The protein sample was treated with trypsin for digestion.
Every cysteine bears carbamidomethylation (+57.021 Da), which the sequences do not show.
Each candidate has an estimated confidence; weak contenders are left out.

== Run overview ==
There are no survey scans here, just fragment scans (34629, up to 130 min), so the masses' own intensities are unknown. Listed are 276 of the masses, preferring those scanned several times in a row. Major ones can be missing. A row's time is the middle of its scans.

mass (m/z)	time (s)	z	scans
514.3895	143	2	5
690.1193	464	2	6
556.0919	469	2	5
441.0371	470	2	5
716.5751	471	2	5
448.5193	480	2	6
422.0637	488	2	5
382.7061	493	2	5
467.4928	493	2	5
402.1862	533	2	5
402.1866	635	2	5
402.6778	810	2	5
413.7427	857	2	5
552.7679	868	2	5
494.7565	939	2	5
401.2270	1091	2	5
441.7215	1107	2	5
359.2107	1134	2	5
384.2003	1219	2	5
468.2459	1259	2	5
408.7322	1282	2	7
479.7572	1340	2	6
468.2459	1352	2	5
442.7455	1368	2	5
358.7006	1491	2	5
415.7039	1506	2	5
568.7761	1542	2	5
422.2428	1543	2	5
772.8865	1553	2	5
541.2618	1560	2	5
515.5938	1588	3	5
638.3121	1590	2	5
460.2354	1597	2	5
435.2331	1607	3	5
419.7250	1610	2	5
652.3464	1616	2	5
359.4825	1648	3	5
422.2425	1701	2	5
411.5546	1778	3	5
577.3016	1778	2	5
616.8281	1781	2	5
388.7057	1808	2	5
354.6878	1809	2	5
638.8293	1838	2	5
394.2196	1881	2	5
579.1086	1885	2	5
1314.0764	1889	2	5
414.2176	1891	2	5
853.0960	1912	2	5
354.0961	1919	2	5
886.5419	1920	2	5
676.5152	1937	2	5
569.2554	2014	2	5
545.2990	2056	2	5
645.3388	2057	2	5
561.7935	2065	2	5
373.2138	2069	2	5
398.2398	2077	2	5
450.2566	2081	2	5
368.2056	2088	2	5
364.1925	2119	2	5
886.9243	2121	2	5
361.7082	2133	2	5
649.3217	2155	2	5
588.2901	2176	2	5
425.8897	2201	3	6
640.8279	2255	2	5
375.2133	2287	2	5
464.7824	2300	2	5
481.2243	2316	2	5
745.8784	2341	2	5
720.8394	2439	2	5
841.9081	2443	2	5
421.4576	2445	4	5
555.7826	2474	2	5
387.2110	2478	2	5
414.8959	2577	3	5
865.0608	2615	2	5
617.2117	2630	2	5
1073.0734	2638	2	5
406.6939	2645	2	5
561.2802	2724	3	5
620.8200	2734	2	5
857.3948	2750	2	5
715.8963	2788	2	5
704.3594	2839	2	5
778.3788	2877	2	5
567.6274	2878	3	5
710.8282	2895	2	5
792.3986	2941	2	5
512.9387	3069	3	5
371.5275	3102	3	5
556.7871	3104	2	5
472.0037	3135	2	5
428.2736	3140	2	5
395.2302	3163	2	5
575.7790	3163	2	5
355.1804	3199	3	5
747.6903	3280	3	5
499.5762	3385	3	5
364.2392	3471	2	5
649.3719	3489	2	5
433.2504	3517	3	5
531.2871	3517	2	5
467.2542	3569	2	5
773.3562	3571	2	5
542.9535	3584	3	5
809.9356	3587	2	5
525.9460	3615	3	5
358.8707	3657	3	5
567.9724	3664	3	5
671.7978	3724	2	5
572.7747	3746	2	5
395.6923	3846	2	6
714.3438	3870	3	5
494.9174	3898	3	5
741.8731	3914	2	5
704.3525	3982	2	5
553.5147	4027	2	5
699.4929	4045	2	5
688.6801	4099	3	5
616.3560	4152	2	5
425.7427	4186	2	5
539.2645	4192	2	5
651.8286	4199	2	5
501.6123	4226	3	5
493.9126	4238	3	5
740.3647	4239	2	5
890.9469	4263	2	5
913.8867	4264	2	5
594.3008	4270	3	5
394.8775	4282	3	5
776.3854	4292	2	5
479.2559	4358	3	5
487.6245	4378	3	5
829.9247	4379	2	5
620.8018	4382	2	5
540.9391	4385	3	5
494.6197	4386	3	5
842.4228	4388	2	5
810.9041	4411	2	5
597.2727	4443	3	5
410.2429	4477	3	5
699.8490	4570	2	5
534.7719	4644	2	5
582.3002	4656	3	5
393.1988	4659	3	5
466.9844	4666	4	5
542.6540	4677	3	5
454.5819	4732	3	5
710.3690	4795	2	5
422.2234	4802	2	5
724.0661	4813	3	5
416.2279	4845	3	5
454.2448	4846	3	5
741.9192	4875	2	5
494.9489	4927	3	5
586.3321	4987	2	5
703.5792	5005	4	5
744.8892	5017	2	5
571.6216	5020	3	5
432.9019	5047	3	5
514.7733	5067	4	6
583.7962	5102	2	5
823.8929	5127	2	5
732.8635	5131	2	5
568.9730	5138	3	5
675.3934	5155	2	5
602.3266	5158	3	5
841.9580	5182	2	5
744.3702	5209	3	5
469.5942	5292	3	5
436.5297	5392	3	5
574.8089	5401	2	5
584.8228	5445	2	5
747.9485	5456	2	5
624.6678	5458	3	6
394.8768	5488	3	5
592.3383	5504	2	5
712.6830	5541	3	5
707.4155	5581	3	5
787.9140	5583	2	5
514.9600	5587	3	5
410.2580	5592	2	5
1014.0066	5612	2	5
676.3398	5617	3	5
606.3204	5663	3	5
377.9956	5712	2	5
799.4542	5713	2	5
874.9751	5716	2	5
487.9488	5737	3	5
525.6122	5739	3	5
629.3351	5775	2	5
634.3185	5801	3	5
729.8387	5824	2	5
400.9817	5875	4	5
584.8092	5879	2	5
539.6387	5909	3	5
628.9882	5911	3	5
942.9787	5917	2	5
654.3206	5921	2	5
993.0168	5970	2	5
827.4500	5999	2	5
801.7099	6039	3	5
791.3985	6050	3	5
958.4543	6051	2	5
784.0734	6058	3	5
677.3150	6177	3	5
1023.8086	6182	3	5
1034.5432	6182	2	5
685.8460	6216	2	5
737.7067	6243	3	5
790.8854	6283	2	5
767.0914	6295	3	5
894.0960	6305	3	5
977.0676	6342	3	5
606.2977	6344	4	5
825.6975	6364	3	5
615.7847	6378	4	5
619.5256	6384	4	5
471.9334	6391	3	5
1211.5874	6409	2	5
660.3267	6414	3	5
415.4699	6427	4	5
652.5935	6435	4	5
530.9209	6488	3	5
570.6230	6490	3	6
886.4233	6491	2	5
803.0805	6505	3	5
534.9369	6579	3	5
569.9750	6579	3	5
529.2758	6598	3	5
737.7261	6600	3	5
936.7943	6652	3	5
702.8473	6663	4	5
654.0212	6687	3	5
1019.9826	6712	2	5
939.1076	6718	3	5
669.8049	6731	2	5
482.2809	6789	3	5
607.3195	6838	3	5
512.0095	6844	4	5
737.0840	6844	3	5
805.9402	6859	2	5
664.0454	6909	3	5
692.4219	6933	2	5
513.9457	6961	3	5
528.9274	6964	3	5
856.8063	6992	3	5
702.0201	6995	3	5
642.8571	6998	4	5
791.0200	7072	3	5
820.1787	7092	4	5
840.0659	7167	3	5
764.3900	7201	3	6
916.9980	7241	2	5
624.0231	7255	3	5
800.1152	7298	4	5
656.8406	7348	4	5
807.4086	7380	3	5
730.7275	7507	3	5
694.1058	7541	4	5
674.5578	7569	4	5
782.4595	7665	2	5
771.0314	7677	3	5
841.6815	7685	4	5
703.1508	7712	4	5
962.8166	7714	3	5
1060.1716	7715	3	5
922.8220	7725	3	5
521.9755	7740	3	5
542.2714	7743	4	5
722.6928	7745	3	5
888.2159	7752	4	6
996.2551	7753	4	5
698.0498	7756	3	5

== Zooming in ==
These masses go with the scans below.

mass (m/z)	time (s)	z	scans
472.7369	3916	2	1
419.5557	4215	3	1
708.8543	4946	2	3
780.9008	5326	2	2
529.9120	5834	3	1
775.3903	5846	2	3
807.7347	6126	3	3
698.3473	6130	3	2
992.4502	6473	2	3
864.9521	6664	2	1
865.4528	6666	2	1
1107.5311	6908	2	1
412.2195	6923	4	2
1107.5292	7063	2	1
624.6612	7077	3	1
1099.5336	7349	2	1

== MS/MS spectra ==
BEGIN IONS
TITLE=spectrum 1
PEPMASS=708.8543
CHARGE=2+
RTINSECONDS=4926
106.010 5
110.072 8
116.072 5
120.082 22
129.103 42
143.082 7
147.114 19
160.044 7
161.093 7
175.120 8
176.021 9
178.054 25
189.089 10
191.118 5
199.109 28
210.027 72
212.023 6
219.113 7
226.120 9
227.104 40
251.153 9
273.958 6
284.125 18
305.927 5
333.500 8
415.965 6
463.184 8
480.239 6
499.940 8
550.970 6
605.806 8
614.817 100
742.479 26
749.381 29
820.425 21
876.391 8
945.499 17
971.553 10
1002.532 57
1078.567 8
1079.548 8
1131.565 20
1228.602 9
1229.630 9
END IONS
Ions assigned: 147.11 is y(1) +K | 749.38 is y(6) | 945.50 is y(8) +PV | 1002.53 is y(9) +G | 1131.57 is y(10) +E | 1228.60 is y(11) +P | 614.82 is y(11)(2+) | 189.09 is b(2) +ST | 129.10 is y(1)-H2O | 605.81 is y(11)-H2O(2+) | 161.09 is a(2) | 284.13 is internal-PEG
Assignment: STPEGPVWSSLEK - high, 99%

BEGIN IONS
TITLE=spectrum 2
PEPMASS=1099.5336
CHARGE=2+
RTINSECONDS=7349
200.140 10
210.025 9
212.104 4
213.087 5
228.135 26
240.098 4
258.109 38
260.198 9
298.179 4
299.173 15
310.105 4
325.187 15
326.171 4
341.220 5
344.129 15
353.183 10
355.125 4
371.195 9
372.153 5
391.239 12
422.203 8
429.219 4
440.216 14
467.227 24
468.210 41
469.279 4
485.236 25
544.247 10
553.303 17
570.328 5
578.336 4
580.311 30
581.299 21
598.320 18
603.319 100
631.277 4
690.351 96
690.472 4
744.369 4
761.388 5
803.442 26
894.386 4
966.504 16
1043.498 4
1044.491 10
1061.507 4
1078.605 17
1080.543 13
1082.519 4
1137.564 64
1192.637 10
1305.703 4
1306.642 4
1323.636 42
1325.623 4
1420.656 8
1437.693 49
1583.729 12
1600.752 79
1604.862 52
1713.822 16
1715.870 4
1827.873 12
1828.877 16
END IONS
Ions assigned: 260.20 is y(2) +IK | 391.24 is y(3) +M | 603.32 is y(5) +PD | 690.35 is y(6) +S | 803.44 is y(7) +I | 966.50 is y(8) +Y | 1080.54 is y(9) +N | 1137.56 is y(10) +G | 1323.64 is y(11) +W | 1437.69 is y(12) +N | 1600.75 is y(13) +Y | 1713.82 is y(14) +I | 1827.87 is y(15) +N | 258.11 is b(3) +EGA | 371.20 is b(4) +L | 485.24 is b(5) +N | 598.32 is b(6) +I | 761.39 is b(7) +Y | 1061.51 is b(9) +NW | 1420.66 is y(12)-NH3 | 1583.73 is y(13)-NH3 | 240.10 is b(3)-H2O | 353.18 is b(4)-H2O | 467.23 is b(5)-H2O | 468.21 is b(5)-NH3 | 580.31 is b(6)-H2O | 581.30 is b(6)-NH3 | 1043.50 is b(9)-H2O | 1044.49 is b(9)-NH3 | 570.33 is a(6) | 200.14 is internal-LN-CO | 213.09 is internal-PD | 228.14 is internal-LN | 298.18 is internal-ISP | 299.17 is internal-ALN | 341.22 is internal-LNI | 344.13 is internal-PDM | 1828.88 is y(15)+i
Assignment: EGALNIYNWGNYISPDMIK - high, 99%

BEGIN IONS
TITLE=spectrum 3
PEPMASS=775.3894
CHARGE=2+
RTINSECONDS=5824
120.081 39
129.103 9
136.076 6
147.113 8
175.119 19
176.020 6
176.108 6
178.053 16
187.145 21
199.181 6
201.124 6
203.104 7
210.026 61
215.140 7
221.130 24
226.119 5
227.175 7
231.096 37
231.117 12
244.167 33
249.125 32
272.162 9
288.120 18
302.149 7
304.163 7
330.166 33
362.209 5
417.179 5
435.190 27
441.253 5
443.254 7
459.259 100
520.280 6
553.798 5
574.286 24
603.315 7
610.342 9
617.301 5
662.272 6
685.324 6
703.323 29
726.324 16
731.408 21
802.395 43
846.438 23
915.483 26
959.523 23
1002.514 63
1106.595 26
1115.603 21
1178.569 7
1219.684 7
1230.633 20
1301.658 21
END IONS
Ions assigned: 147.11 is y(1) +K | 362.21 is y(3) +QS | 459.26 is y(4) +P | 574.29 is y(5) +D | 703.32 is y(6) +E | 802.40 is y(7) +V | 915.48 is y(8) +L | 1002.51 is y(9) +S | 1115.60 is y(10) +L | 1230.63 is y(11) +D | 1301.66 is y(12) +A | 249.13 is b(2) +FT | 435.19 is b(4) +AD | 129.10 is y(1)-H2O | 441.25 is y(4)-H2O | 685.32 is y(6)-H2O | 231.12 is b(2)-H2O | 302.15 is b(3)-H2O | 417.18 is b(4)-H2O | 617.30 is b(6)-H2O | 221.13 is a(2) | 201.12 is internal-LS | 226.12 is internal-PQ | 288.12 is internal-TAD | 120.08 is F immonium
Assignment: FTADLSLVEDPQSK - high, 99%

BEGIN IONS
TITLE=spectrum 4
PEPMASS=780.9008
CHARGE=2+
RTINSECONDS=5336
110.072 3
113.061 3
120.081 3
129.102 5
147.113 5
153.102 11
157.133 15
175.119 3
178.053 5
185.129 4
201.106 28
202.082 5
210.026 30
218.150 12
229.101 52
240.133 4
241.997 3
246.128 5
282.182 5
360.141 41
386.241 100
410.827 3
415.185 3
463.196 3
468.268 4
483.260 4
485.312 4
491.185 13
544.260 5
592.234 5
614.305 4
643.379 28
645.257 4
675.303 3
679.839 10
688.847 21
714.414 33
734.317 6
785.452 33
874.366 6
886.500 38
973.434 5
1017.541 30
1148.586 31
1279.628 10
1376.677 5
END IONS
Ions assigned: 147.11 is y(1) +K | 218.15 is y(2) +A | 386.24 is y(4) +PA | 485.31 is y(5) +V | 643.38 is y(7) +GT | 714.41 is y(8) +A | 785.45 is y(9) +A | 886.50 is y(10) +T | 1017.54 is y(11) +M | 1148.59 is y(12) +M | 1279.63 is y(13) +M | 1376.68 is y(14) +P | 688.85 is y(14)(2+) | 185.13 is b(2) +AL | 282.18 is b(3) +P | 544.26 is b(5) +MM | 675.30 is b(6) +M | 129.10 is y(1)-H2O | 679.84 is y(14)-H2O(2+) | 157.13 is a(2) | 201.11 is internal-PM-CO | 229.10 is internal-PM | 240.13 is internal-PAA | 360.14 is internal-PMM | 491.19 is internal-PMMM | 592.23 is internal-PMMMT
Assignment: ALPMMMTAAGTVPAAK - high, 99%

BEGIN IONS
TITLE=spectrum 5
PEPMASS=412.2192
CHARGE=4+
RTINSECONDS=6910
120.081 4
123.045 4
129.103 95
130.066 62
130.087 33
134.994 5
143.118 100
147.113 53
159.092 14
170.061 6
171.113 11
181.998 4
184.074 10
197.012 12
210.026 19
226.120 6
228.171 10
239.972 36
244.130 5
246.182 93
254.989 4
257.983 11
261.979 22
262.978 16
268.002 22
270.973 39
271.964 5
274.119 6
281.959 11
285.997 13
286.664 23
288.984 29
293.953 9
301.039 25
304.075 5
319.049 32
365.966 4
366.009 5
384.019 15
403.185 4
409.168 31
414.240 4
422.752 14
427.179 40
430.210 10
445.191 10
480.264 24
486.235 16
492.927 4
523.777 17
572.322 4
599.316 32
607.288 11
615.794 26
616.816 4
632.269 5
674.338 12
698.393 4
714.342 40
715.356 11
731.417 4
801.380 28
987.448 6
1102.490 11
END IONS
Ions assigned: 147.11 is y(1) +K | 246.18 is y(2) +V | 731.42 is y(6) | 422.75 is y(7)(2+) +L | 480.26 is y(8)(2+) +D | 523.78 is y(9)(2+) +S | 616.82 is y(10)(2+) +W | 674.34 is y(11)(2+) +D | 171.11 is b(2) +GI | 414.24 is b(4) +KD | 129.10 is y(1)-H2O | 130.09 is y(1)-NH3 | 228.17 is y(2)-H2O | 143.12 is a(2) | 430.21 is internal-KDW | 486.24 is internal-VRDD | 159.09 is W immonium
Assignment: GIKDWSDLVRDDVK - high, 99%

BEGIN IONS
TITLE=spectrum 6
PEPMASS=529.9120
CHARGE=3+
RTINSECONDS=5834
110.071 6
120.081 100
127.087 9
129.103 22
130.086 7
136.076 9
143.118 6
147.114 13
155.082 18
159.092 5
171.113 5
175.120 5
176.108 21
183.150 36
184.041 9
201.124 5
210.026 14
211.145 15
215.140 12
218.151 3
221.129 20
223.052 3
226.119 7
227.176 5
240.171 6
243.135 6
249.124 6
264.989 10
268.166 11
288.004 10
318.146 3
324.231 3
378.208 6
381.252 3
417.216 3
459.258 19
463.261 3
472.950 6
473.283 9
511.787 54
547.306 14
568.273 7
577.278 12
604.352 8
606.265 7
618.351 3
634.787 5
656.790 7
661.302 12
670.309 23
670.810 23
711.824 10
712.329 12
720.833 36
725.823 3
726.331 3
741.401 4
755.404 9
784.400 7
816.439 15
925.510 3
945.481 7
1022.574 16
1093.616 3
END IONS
Ions assigned: 147.11 is y(1) +K | 459.26 is y(4) +PQS | 577.28 is y(10)(2+) | 634.79 is y(11)(2+) +D | 670.31 is y(12)(2+) +A | 720.83 is y(13)(2+) +T | 249.12 is b(2) +FT | 129.10 is y(1)-H2O | 130.09 is y(1)-NH3 | 568.27 is y(10)-H2O(2+) | 661.30 is y(12)-H2O(2+) | 711.82 is y(13)-H2O(2+) | 221.13 is a(2) | 120.08 is F immonium | 670.81 is y(12)(2+)+i | 712.33 is y(13)-H2O(2+)+i
Assignment: FTADLSLVEDPQSK plus a calcium ion in place of two protons (+37.947 Da), site not determined - low, 40%

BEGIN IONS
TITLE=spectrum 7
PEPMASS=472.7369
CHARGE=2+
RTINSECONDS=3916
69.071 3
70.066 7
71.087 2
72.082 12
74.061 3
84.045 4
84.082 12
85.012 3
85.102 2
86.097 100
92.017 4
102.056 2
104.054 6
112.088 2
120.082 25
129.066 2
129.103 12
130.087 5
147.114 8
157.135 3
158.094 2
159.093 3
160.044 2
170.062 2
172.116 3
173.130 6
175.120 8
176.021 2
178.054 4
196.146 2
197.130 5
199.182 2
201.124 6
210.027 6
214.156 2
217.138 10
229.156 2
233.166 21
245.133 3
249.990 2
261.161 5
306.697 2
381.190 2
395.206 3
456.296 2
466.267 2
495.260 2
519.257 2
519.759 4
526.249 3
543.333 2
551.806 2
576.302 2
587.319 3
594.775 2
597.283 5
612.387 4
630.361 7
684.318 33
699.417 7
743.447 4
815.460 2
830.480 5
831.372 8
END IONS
Ions assigned: 175.12 is y(1) +R | 395.21 is y(3) +YG | 526.25 is y(4) +M | 597.28 is y(5) +A | 684.32 is y(6) +S | 261.16 is b(2) +IF | 158.09 is y(1)-NH3 | 233.17 is a(2) | 86.10 is L/I immonium | 104.05 is M immonium | 112.09 is R-NH3 immonium | 120.08 is F immonium
Assignment: IFSAMYGR - high, 99%
Likely co-fragmented peptide: ISISSPIAR (2+), giving 201.12 is b(2) | 456.30 is y(4) | 630.36 is y(6) | 743.45 is y(7) | 830.48 is y(8)

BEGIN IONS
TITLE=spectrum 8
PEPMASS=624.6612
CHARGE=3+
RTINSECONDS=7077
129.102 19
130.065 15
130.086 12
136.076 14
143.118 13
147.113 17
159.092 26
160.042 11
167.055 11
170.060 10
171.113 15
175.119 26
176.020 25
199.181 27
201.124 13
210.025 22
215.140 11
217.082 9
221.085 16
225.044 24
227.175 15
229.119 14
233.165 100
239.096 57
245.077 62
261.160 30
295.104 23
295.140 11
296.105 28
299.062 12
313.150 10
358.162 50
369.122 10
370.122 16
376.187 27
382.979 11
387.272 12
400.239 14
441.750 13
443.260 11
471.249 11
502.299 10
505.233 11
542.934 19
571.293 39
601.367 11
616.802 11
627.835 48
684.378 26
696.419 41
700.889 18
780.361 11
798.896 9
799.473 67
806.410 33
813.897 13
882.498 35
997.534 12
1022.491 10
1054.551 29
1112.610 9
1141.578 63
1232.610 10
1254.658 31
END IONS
Ions assigned: 147.11 is y(1) +K | 443.26 is y(5) | 696.42 is y(7) +PR | 882.50 is y(8) +W | 441.75 is y(8)(2+) | 997.53 is y(9) +D | 1054.55 is y(10) +G | 1141.58 is y(11) +S | 571.29 is y(11)(2+) | 1254.66 is y(12) +L | 627.84 is y(12)(2+) | 684.38 is y(13)(2+) +I | 806.41 is y(15)(2+) +DE | 261.16 is b(2) +FL | 376.19 is b(3) +D | 505.23 is b(4) +E | 129.10 is y(1)-H2O | 130.09 is y(1)-NH3 | 201.12 is y(2)-NH3 | 233.17 is a(2) | 199.18 is internal-IL-CO | 217.08 is internal-DE-CO | 227.18 is internal-IL | 229.12 is internal-LD | 245.08 is internal-DE | 358.16 is internal-LDE | 471.25 is internal-LDEI | 159.09 is W immonium
Assignment: FLDEILSGDWPRPAGAK - high, 99%

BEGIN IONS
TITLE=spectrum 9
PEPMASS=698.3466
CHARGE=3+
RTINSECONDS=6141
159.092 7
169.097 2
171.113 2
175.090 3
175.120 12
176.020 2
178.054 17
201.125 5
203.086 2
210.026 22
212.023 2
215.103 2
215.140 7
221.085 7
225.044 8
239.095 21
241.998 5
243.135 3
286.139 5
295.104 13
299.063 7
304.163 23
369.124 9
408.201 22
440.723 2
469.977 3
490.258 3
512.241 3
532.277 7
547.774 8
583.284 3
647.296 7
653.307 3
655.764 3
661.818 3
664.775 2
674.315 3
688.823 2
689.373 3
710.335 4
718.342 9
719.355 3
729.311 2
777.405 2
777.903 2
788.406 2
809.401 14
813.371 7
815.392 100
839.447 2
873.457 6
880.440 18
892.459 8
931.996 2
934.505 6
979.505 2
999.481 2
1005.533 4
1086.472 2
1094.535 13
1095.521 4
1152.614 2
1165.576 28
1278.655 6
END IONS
Ions assigned: 175.12 is y(1) +R | 304.16 is y(2) +E | 532.28 is y(4) +LD | 647.30 is y(5) +D | 718.34 is y(6) +A | 815.39 is y(7) +P | 408.20 is y(7)(2+) | 203.09 is b(2) +AM | 653.31 is b(6) | 710.34 is b(7) +G | 809.40 is b(8) +V | 880.44 is b(9) +A | 440.72 is b(9)(2+) | 979.51 is b(10) +V | 490.26 is b(10)(2+) | 1094.54 is b(11) +D | 547.77 is b(11)(2+) | 1165.58 is b(12) +A | 583.28 is b(12)(2+) | 1278.66 is b(13) +I | 175.09 is a(2) | 169.10 is internal-PA | 171.11 is internal-VA | 215.10 is internal-VD | 215.14 is internal-LE-CO | 243.14 is internal-LE | 286.14 is internal-AVD | 512.24 is internal-PADLD
Assignment: AMLEHAGVAVDAIPADLDER - high, 99%

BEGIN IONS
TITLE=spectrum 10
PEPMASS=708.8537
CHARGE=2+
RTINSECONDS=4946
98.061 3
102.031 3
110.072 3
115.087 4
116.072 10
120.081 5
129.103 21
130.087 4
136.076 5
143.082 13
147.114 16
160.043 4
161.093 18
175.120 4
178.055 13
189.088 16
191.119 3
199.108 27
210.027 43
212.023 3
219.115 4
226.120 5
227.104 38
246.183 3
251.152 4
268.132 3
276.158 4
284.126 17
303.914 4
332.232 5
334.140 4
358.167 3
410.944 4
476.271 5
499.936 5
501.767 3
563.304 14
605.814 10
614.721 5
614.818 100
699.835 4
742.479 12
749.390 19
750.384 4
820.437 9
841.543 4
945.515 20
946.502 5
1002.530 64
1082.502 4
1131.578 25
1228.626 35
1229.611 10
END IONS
The same precursor as scan 1 and at about the same time. Recurring here: that scan's b(2), y(1), y(6), y(8), y(9), y(10), y(11) and y(11)(2+).
Ions assigned: 147.11 is y(1) +K | 276.16 is y(2) +E | 476.27 is y(4) +SL | 563.30 is y(5) +S | 749.39 is y(6) +W | 945.52 is y(8) +PV | 1002.53 is y(9) +G | 501.77 is y(9)(2+) | 1131.58 is y(10) +E | 1228.63 is y(11) +P | 614.82 is y(11)(2+) | 189.09 is b(2) +ST | 129.10 is y(1)-H2O | 130.09 is y(1)-NH3 | 605.81 is y(11)-H2O(2+) | 268.13 is b(3)-H2O | 161.09 is a(2) | 199.11 is internal-TP | 227.10 is internal-PE | 284.13 is internal-PEG
Assignment: STPEGPVWSSLEK - high, 99%

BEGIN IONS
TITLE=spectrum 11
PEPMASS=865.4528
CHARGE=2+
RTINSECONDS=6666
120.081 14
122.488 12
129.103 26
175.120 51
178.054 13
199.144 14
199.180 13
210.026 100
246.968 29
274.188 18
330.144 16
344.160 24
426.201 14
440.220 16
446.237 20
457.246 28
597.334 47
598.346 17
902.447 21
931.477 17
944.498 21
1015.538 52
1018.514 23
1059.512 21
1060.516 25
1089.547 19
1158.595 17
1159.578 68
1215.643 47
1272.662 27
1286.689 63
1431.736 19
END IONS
Ions assigned: 175.12 is y(1) +R | 274.19 is y(2) +V | 597.33 is y(5) +PPE | 902.45 is y(8) +SSM | 1015.54 is y(9) +L | 1215.64 is y(11) +SI | 1286.69 is y(12) +A | 330.14 is b(4) | 426.20 is b(5)-NH3
Assignment: TGGNIASILSSMPPEVR at M+1 - high, 99%

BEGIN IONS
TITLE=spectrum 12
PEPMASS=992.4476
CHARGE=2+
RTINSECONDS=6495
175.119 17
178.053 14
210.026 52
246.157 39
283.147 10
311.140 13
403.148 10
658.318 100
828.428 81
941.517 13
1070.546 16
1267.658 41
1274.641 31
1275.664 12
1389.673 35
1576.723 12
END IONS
Ions assigned: 175.12 is y(1) +R | 246.16 is y(2) +A | 658.32 is y(6) | 828.43 is y(8) +GL | 941.52 is y(9) +I | 1070.55 is y(10) +E | 1274.64 is y(12) +GF | 1389.67 is y(13) +D | 403.15 is internal-TGED
Assignment: SGYTGEDGFEIGLPEADAR - fairly high, 90%

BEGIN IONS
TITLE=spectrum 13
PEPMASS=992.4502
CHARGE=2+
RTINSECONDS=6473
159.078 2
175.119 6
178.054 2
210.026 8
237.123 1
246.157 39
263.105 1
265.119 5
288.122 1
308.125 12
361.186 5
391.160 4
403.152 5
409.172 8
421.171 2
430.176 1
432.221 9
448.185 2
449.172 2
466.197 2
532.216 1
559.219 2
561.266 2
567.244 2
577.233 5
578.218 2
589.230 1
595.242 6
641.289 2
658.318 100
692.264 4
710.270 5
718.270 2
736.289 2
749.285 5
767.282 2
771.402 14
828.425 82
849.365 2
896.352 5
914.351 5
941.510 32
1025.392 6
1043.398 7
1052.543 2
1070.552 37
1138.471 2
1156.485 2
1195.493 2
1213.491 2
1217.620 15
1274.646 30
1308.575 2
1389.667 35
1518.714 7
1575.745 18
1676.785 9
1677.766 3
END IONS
The same precursor as scan 12 and at about the same time. The peaks in common include that scan's y(1), y(2), y(6), y(8), y(9), y(10), y(12) and y(13).
Ions assigned: 175.12 is y(1) +R | 246.16 is y(2) +A | 361.19 is y(3) +D | 432.22 is y(4) +A | 561.27 is y(5) +E | 658.32 is y(6) +P | 771.40 is y(7) +L | 828.43 is y(8) +G | 941.51 is y(9) +I | 1070.55 is y(10) +E | 1217.62 is y(11) +F | 1274.65 is y(12) +G | 1389.67 is y(13) +D | 1518.71 is y(14) +E | 1575.75 is y(15) +G | 1676.79 is y(16) +T | 308.13 is b(3) +SGY | 409.17 is b(4) +T | 466.20 is b(5) +G | 595.24 is b(6) +E | 710.27 is b(7) +D | 767.28 is b(8) +G | 914.35 is b(9) +F | 1043.40 is b(10) +E | 1156.49 is b(11) +I | 641.29 is y(6)-NH3 | 1052.54 is y(10)-H2O | 391.16 is b(4)-H2O | 448.19 is b(5)-H2O | 577.23 is b(6)-H2O | 692.26 is b(7)-H2O | 749.29 is b(8)-H2O | 896.35 is b(9)-H2O | 1025.39 is b(10)-H2O | 1138.47 is b(11)-H2O | 1195.49 is b(12)-H2O | 1308.58 is b(13)-H2O | 567.24 is a(6) | 159.08 is internal-TG | 237.12 is internal-YT-CO | 265.12 is internal-YT | 288.12 is internal-TGE | 449.17 is internal-EDGF
Assignment: SGYTGEDGFEIGLPEADAR - high, 99%

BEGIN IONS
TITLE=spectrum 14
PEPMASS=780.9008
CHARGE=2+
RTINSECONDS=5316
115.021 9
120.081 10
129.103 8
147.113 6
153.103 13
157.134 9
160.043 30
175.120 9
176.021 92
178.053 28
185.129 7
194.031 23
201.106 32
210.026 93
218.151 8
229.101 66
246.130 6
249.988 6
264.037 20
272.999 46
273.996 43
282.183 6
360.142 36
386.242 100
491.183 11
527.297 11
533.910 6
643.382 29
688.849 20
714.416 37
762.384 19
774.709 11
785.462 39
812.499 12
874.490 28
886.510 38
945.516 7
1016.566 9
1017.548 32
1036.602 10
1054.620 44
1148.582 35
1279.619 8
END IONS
The same precursor as scan 4 and at about the same time. The peaks in common include that scan's y(7), y(8), y(9), y(10), y(11), y(12), y(13) and y(14)(2+).
Ions assigned: 147.11 is y(1) +K | 218.15 is y(2) +A | 386.24 is y(4) +PA | 643.38 is y(7) +GTV | 714.42 is y(8) +A | 785.46 is y(9) +A | 886.51 is y(10) +T | 1017.55 is y(11) +M | 1148.58 is y(12) +M | 1279.62 is y(13) +M | 688.85 is y(14)(2+) +P | 185.13 is b(2) +AL | 282.18 is b(3) +P | 129.10 is y(1)-H2O | 157.13 is a(2) | 360.14 is internal-PMM | 491.18 is internal-PMMM
Assignment: ALPMMMTAAGTVPAAK - high, 99%

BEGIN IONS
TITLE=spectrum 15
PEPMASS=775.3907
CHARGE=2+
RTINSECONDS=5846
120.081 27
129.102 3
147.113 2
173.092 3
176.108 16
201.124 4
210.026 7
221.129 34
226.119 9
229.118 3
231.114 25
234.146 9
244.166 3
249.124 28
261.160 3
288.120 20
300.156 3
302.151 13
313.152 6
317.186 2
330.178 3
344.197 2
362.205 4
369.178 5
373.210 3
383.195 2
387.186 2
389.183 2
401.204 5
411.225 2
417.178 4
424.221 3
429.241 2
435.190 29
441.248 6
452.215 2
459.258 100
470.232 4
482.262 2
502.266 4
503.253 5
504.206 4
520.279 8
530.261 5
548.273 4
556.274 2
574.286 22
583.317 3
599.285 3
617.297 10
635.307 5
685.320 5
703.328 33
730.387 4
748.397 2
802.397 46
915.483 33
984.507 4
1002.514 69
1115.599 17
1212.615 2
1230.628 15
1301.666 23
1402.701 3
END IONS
Same precursor as scan 3 and at about the same time. Recurring here: that scan's y(5), y(6), y(7), y(8), y(9), y(10), y(11) and y(12).
Ions assigned: 147.11 is y(1) +K | 234.15 is y(2) +S | 362.21 is y(3) +Q | 459.26 is y(4) +P | 574.29 is y(5) +D | 703.33 is y(6) +E | 802.40 is y(7) +V | 915.48 is y(8) +L | 1002.51 is y(9) +S | 1115.60 is y(10) +L | 1230.63 is y(11) +D | 1301.67 is y(12) +A | 1402.70 is y(13) +T | 249.12 is b(2) +FT | 435.19 is b(4) +AD | 548.27 is b(5) +L | 635.31 is b(6) +S | 748.40 is b(7) +L | 129.10 is y(1)-H2O | 344.20 is y(3)-H2O | 441.25 is y(4)-H2O | 556.27 is y(5)-H2O | 685.32 is y(6)-H2O | 984.51 is y(9)-H2O | 1212.62 is y(11)-H2O | 231.11 is b(2)-H2O | 302.15 is b(3)-H2O | 417.18 is b(4)-H2O | 530.26 is b(5)-H2O | 617.30 is b(6)-H2O | 730.39 is b(7)-H2O | 221.13 is a(2) | 520.28 is a(5) | 173.09 is internal-TA | 201.12 is internal-LS | 226.12 is internal-PQ | 229.12 is internal-DL | 288.12 is internal-TAD | 300.16 is internal-ADL | 313.15 is internal-PQS | 387.19 is internal-ADLS | 401.20 is internal-TADL | 120.08 is F immonium
Assignment: FTADLSLVEDPQSK - high, 99%

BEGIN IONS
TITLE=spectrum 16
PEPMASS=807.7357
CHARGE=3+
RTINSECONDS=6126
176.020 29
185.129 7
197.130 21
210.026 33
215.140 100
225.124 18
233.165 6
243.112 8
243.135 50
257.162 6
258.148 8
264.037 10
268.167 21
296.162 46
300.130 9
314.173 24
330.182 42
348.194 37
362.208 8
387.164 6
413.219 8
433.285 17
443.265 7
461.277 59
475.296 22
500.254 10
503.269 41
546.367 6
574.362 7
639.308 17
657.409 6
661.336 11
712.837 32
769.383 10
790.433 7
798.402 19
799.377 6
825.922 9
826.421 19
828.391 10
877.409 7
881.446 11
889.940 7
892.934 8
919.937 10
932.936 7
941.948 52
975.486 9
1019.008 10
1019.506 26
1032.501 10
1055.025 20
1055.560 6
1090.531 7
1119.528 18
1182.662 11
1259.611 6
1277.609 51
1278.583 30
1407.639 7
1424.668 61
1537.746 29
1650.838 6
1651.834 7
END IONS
Ions assigned: 503.27 is y(4) | 661.34 is y(6) +GT | 798.40 is y(7) +H | 1032.50 is y(9) +FS | 1119.53 is y(10) +S | 1277.61 is y(12) +GT | 639.31 is y(12)(2+) | 1424.67 is y(13) +F | 712.84 is y(13)(2+) | 1537.75 is y(14) +I | 769.38 is y(14)(2+) | 1650.84 is y(15) +L | 825.92 is y(15)(2+) | 889.94 is y(16)(2+) +Q | 975.49 is y(18)(2+) +GN | 1019.01 is y(19)(2+) +S | 243.14 is b(2) +EL | 314.17 is b(3) +A | 257.16 is y(2)-H2O | 258.15 is y(2)-NH3 | 1407.64 is y(13)-NH3 | 881.45 is y(16)-NH3(2+) | 225.12 is b(2)-H2O | 296.16 is b(3)-H2O | 215.14 is a(2) | 185.13 is internal-LA | 243.11 is internal-NQ | 300.13 is internal-GNQ | 387.16 is internal-SGNQ | 413.22 is internal-GNQL | 1651.83 is y(15)+i
Assignment: ELAASGNQLIFGTSFSHGTPMQK - high, 99%

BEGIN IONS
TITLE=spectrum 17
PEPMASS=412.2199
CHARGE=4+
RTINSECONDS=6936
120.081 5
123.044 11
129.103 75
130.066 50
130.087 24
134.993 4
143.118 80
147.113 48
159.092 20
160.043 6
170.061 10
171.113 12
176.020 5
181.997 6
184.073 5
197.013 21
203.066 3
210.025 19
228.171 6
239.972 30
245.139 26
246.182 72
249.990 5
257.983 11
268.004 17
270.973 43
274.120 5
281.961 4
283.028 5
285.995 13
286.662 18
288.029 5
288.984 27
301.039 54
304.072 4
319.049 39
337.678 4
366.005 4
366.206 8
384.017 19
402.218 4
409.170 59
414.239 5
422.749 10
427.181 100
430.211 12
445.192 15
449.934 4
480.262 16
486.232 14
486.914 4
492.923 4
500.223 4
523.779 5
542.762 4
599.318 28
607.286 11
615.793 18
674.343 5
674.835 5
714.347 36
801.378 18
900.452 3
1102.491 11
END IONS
Same precursor as scan 5 and at about the same time. The peaks in common include that scan's b(2), b(4), y(1), y(2), y(7)(2+), y(8)(2+) and y(9)(2+).
Ions assigned: 147.11 is y(1) +K | 246.18 is y(2) +V | 366.21 is y(6)(2+) | 422.75 is y(7)(2+) +L | 480.26 is y(8)(2+) +D | 523.78 is y(9)(2+) +S | 171.11 is b(2) +GI | 414.24 is b(4) +KD | 129.10 is y(1)-H2O | 130.09 is y(1)-NH3 | 228.17 is y(2)-H2O | 143.12 is a(2) | 430.21 is internal-KDW | 486.23 is internal-VRDD | 159.09 is W immonium
Assignment: GIKDWSDLVRDDVK - high, 99%

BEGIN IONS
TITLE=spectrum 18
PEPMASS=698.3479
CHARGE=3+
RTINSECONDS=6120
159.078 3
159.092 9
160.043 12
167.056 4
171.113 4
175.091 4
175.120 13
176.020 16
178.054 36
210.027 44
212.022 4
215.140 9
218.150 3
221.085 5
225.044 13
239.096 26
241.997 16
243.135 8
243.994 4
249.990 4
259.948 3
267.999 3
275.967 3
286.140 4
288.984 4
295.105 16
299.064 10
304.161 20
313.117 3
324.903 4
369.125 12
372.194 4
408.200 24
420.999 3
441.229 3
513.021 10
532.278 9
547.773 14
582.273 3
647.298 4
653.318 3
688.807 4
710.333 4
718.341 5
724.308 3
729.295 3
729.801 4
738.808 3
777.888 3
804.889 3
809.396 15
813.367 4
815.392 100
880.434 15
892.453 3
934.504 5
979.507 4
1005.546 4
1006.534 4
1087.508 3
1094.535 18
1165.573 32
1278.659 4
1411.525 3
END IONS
Same precursor as scan 9 and at about the same time. Recurring here: that scan's b(13), y(1), y(2), y(4), y(5), y(6), y(7) and y(7)(2+).
Ions assigned: 175.12 is y(1) +R | 304.16 is y(2) +E | 532.28 is y(4) +LD | 647.30 is y(5) +D | 718.34 is y(6) +A | 815.39 is y(7) +P | 408.20 is y(7)(2+) | 582.27 is b(5) | 653.32 is b(6) +A | 710.33 is b(7) +G | 809.40 is b(8) +V | 880.43 is b(9) +A | 979.51 is b(10) +V | 1094.54 is b(11) +D | 547.77 is b(11)(2+) | 1165.57 is b(12) +A | 1278.66 is b(13) +I | 175.09 is a(2) | 171.11 is internal-VA | 215.14 is internal-LE-CO | 243.14 is internal-LE | 286.14 is internal-AVD
Assignment: AMLEHAGVAVDAIPADLDER - high, 99%

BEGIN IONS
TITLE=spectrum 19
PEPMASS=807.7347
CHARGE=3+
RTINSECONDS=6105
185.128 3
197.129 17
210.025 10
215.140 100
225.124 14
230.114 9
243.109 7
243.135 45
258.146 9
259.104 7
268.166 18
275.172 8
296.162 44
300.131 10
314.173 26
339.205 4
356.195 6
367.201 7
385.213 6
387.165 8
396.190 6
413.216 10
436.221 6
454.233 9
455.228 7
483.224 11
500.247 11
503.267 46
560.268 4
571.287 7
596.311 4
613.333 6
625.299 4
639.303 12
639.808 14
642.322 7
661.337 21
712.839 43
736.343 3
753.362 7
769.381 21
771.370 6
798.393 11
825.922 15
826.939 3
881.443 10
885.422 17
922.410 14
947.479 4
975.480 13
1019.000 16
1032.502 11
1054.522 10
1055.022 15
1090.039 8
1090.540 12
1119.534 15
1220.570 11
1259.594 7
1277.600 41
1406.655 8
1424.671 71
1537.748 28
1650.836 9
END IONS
Same precursor as scan 16 and at about the same time. The peaks in common include scan 16's y(13), y(13)(2+), y(14), y(14)(2+), y(15), y(15)(2+), y(18)(2+) and y(19)(2+).
Ions assigned: 275.17 is y(2) +QK | 503.27 is y(4) +PM | 661.34 is y(6) +GT | 798.39 is y(7) +H | 885.42 is y(8) +S | 1032.50 is y(9) +F | 1119.53 is y(10) +S | 560.27 is y(10)(2+) | 1220.57 is y(11) +T | 1277.60 is y(12) +G | 639.30 is y(12)(2+) | 1424.67 is y(13) +F | 712.84 is y(13)(2+) | 1537.75 is y(14) +I | 769.38 is y(14)(2+) | 1650.84 is y(15) +L | 825.92 is y(15)(2+) | 975.48 is y(18)(2+) +GNQ | 1019.00 is y(19)(2+) +S | 1054.52 is y(20)(2+) +A | 1090.04 is y(21)(2+) +A | 243.14 is b(2) +EL | 314.17 is b(3) +A | 385.21 is b(4) +A | 771.37 is b(8) | 258.15 is y(2)-NH3 | 1259.59 is y(12)-H2O | 1406.66 is y(13)-H2O | 881.44 is y(16)-NH3(2+) | 225.12 is b(2)-H2O | 296.16 is b(3)-H2O | 367.20 is b(4)-H2O | 454.23 is b(5)-H2O | 625.30 is b(7)-H2O | 753.36 is b(8)-H2O | 215.14 is a(2) | 185.13 is internal-LA | 230.11 is internal-AAS | 243.11 is internal-NQ | 259.10 is internal-SGN | 300.13 is internal-GNQ | 356.20 is internal-NQL | 387.17 is internal-SGNQ | 413.22 is internal-GNQL | 639.81 is y(12)(2+)+i | 1055.02 is y(20)(2+)+i | 1090.54 is y(21)(2+)+i
Assignment: ELAASGNQLIFGTSFSHGTPMQK - high, 99%

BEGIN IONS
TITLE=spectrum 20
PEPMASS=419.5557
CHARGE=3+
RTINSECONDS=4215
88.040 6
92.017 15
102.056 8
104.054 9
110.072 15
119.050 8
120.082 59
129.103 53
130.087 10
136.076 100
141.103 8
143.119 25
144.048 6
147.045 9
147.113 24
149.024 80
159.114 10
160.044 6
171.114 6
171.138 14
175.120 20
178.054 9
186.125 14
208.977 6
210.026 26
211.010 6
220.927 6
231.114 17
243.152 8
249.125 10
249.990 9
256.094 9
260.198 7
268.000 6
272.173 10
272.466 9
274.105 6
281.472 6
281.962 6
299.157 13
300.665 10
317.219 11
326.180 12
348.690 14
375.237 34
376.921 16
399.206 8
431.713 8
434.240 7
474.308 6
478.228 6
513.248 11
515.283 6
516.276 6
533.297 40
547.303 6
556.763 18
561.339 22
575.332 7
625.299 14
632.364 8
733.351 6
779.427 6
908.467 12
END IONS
Ions assigned: 147.11 is y(1) +K | 260.20 is y(2) +L | 317.22 is y(3) +G | 159.11 is y(3)(2+) | 533.30 is y(5) +DT | 632.36 is y(6) +V | 779.43 is y(7) +F | 908.47 is y(8) +E | 547.30 is y(10)(2+) +GK | 478.23 is b(4) | 625.30 is b(5) +F | 129.10 is y(1)-H2O | 130.09 is y(1)-NH3 | 515.28 is y(5)-H2O | 516.28 is y(5)-NH3 | 256.09 is internal-DTG-H2O | 274.11 is internal-DTG | 88.04 is D immonium | 102.06 is E immonium | 120.08 is F immonium | 136.08 is Y immonium
Assignment: YGKEFVDTGLK - high, 99%

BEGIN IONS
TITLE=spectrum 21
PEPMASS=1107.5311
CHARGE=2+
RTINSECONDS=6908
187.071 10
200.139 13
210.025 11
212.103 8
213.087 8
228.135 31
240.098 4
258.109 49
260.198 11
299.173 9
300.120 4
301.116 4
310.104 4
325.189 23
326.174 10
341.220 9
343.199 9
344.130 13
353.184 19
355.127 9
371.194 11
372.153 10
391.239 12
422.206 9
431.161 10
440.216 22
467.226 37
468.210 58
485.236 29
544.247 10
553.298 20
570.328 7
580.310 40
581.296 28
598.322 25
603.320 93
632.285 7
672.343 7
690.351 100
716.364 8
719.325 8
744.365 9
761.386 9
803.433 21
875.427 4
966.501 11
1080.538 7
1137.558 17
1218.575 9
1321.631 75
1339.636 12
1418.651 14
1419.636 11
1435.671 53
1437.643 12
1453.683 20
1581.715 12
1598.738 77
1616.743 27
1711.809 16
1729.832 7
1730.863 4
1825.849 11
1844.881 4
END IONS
Relative to scan 2, the neutral mass is about 15.99 Da heavier. Shared peaks include scan 2's y(2), y(3), y(5), y(6), y(7), y(8), y(9) and y(10). Moved by the same mass: scan 2's y(11) to 1339.64, y(12) to 1453.68, y(13) to 1616.74, y(14) to 1729.83.
Ions assigned: 260.20 is y(2) +IK | 391.24 is y(3) +M | 603.32 is y(5) +PD | 690.35 is y(6) +S | 803.43 is y(7) +I | 966.50 is y(8) +Y | 1080.54 is y(9) +N | 1137.56 is y(10) +G | 1339.64 is y(11) +W(ox) | 1453.68 is y(12) +N | 1616.74 is y(13) +Y | 1729.83 is y(14) +I | 187.07 is b(2) +EG | 258.11 is b(3) +A | 371.19 is b(4) +L | 485.24 is b(5) +N | 598.32 is b(6) +I | 761.39 is b(7) +Y | 875.43 is b(8) +N | 672.34 is y(6)-H2O | 1321.63 is y(11)-H2O | 1435.67 is y(12)-H2O | 1598.74 is y(13)-H2O | 1711.81 is y(14)-H2O | 1825.85 is y(15)-H2O | 240.10 is b(3)-H2O | 353.18 is b(4)-H2O | 467.23 is b(5)-H2O | 468.21 is b(5)-NH3 | 580.31 is b(6)-H2O | 581.30 is b(6)-NH3 | 744.37 is b(7)-NH3 | 343.20 is a(4) | 570.33 is a(6) | 200.14 is internal-LN-CO | 213.09 is internal-PD | 228.14 is internal-LN | 299.17 is internal-ALN | 300.12 is internal-SPD | 341.22 is internal-LNI | 344.13 is internal-PDM | 431.16 is internal-SPDM
Assignment: EGALNIYNW(ox)GNYISPDMIK - high, 98%

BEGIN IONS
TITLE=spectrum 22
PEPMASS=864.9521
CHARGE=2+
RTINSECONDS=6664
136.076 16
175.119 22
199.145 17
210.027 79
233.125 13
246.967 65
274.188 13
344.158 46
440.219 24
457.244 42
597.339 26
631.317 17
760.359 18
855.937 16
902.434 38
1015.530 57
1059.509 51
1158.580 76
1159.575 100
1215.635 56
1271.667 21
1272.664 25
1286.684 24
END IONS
Ions assigned: 175.12 is y(1) +R | 274.19 is y(2) +V | 597.34 is y(5) +PPE | 902.43 is y(8) +SSM | 1015.53 is y(9) +L | 1215.64 is y(11) +SI | 1286.68 is y(12) +A | 855.94 is precursor-H2O(2+)
Assignment: TGGNIASILSSMPPEVR - fairly high, 90%
Likely co-fragmented peptide: TGGQLIVDALEANGVDR (2+), giving 344.16 is b(4) | 457.24 is b(5) | 631.32 is y(6) | 760.36 is y(7) | 1059.51 is y(10) | 1158.58 is y(11) | 1271.67 is y(12)

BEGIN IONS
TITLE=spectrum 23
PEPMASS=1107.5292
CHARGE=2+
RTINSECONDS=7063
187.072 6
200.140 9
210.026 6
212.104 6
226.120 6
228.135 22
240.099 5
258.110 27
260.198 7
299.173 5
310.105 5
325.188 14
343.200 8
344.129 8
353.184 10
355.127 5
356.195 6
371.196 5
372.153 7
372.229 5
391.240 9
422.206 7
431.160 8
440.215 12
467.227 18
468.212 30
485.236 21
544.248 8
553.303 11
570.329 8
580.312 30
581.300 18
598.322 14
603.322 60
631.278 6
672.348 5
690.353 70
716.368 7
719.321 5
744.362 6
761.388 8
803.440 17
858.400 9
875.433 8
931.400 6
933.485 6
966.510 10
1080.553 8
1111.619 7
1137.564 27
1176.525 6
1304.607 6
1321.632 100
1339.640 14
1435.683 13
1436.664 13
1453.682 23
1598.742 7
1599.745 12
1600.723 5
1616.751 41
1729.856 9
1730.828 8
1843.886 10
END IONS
The same precursor as scan 21, but 3 min later. Shared peaks include that scan's y(7), y(8), y(9), y(10), y(11), y(12), y(13) and y(14).
Ions assigned: 260.20 is y(2) +IK | 391.24 is y(3) +M | 603.32 is y(5) +PD | 690.35 is y(6) +S | 803.44 is y(7) +I | 966.51 is y(8) +Y | 1080.55 is y(9) +N | 1137.56 is y(10) +G | 1339.64 is y(11) +W(ox) | 1453.68 is y(12) +N | 1616.75 is y(13) +Y | 1729.86 is y(14) +I | 1843.89 is y(15) +N | 187.07 is b(2) +EG | 258.11 is b(3) +A | 371.20 is b(4) +L | 485.24 is b(5) +N | 598.32 is b(6) +I | 761.39 is b(7) +Y | 875.43 is b(8) +N | 672.35 is y(6)-H2O | 1321.63 is y(11)-H2O | 1435.68 is y(12)-H2O | 1436.66 is y(12)-NH3 | 1598.74 is y(13)-H2O | 1599.75 is y(13)-NH3 | 240.10 is b(3)-H2O | 353.18 is b(4)-H2O | 467.23 is b(5)-H2O | 468.21 is b(5)-NH3 | 580.31 is b(6)-H2O | 581.30 is b(6)-NH3 | 744.36 is b(7)-NH3 | 858.40 is b(8)-NH3 | 343.20 is a(4) | 570.33 is a(6) | 200.14 is internal-LN-CO | 228.14 is internal-LN | 299.17 is internal-ALN | 344.13 is internal-PDM | 356.20 is internal-GALN | 431.16 is internal-SPDM
Assignment: EGALNIYNW(ox)GNYISPDMIK - high, 99%

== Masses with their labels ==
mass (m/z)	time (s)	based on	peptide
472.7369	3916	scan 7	IFSAMYGR
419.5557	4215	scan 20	YGKEFVDTGLK
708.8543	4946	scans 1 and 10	STPEGPVWSSLEK
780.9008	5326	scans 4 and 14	ALPMMMTAAGTVPAAK
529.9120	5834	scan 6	FTADLSLVEDPQSK and a calcium ion in place of two protons (+37.947 Da), position not fixed by the fragments (only a guess)
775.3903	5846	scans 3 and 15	FTADLSLVEDPQSK
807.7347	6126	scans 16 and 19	ELAASGNQLIFGTSFSHGTPMQK
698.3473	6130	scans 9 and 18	AMLEHAGVAVDAIPADLDER
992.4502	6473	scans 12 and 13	SGYTGEDGFEIGLPEADAR
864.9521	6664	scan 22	TGGNIASILSSMPPEVR
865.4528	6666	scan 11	TGGNIASILSSMPPEVR at M+1
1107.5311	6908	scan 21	EGALNIYNW(ox)GNYISPDMIK
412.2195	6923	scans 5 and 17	GIKDWSDLVRDDVK
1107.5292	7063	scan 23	EGALNIYNW(ox)GNYISPDMIK
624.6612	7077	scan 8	FLDEILSGDWPRPAGAK
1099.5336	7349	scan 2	EGALNIYNWGNYISPDMIK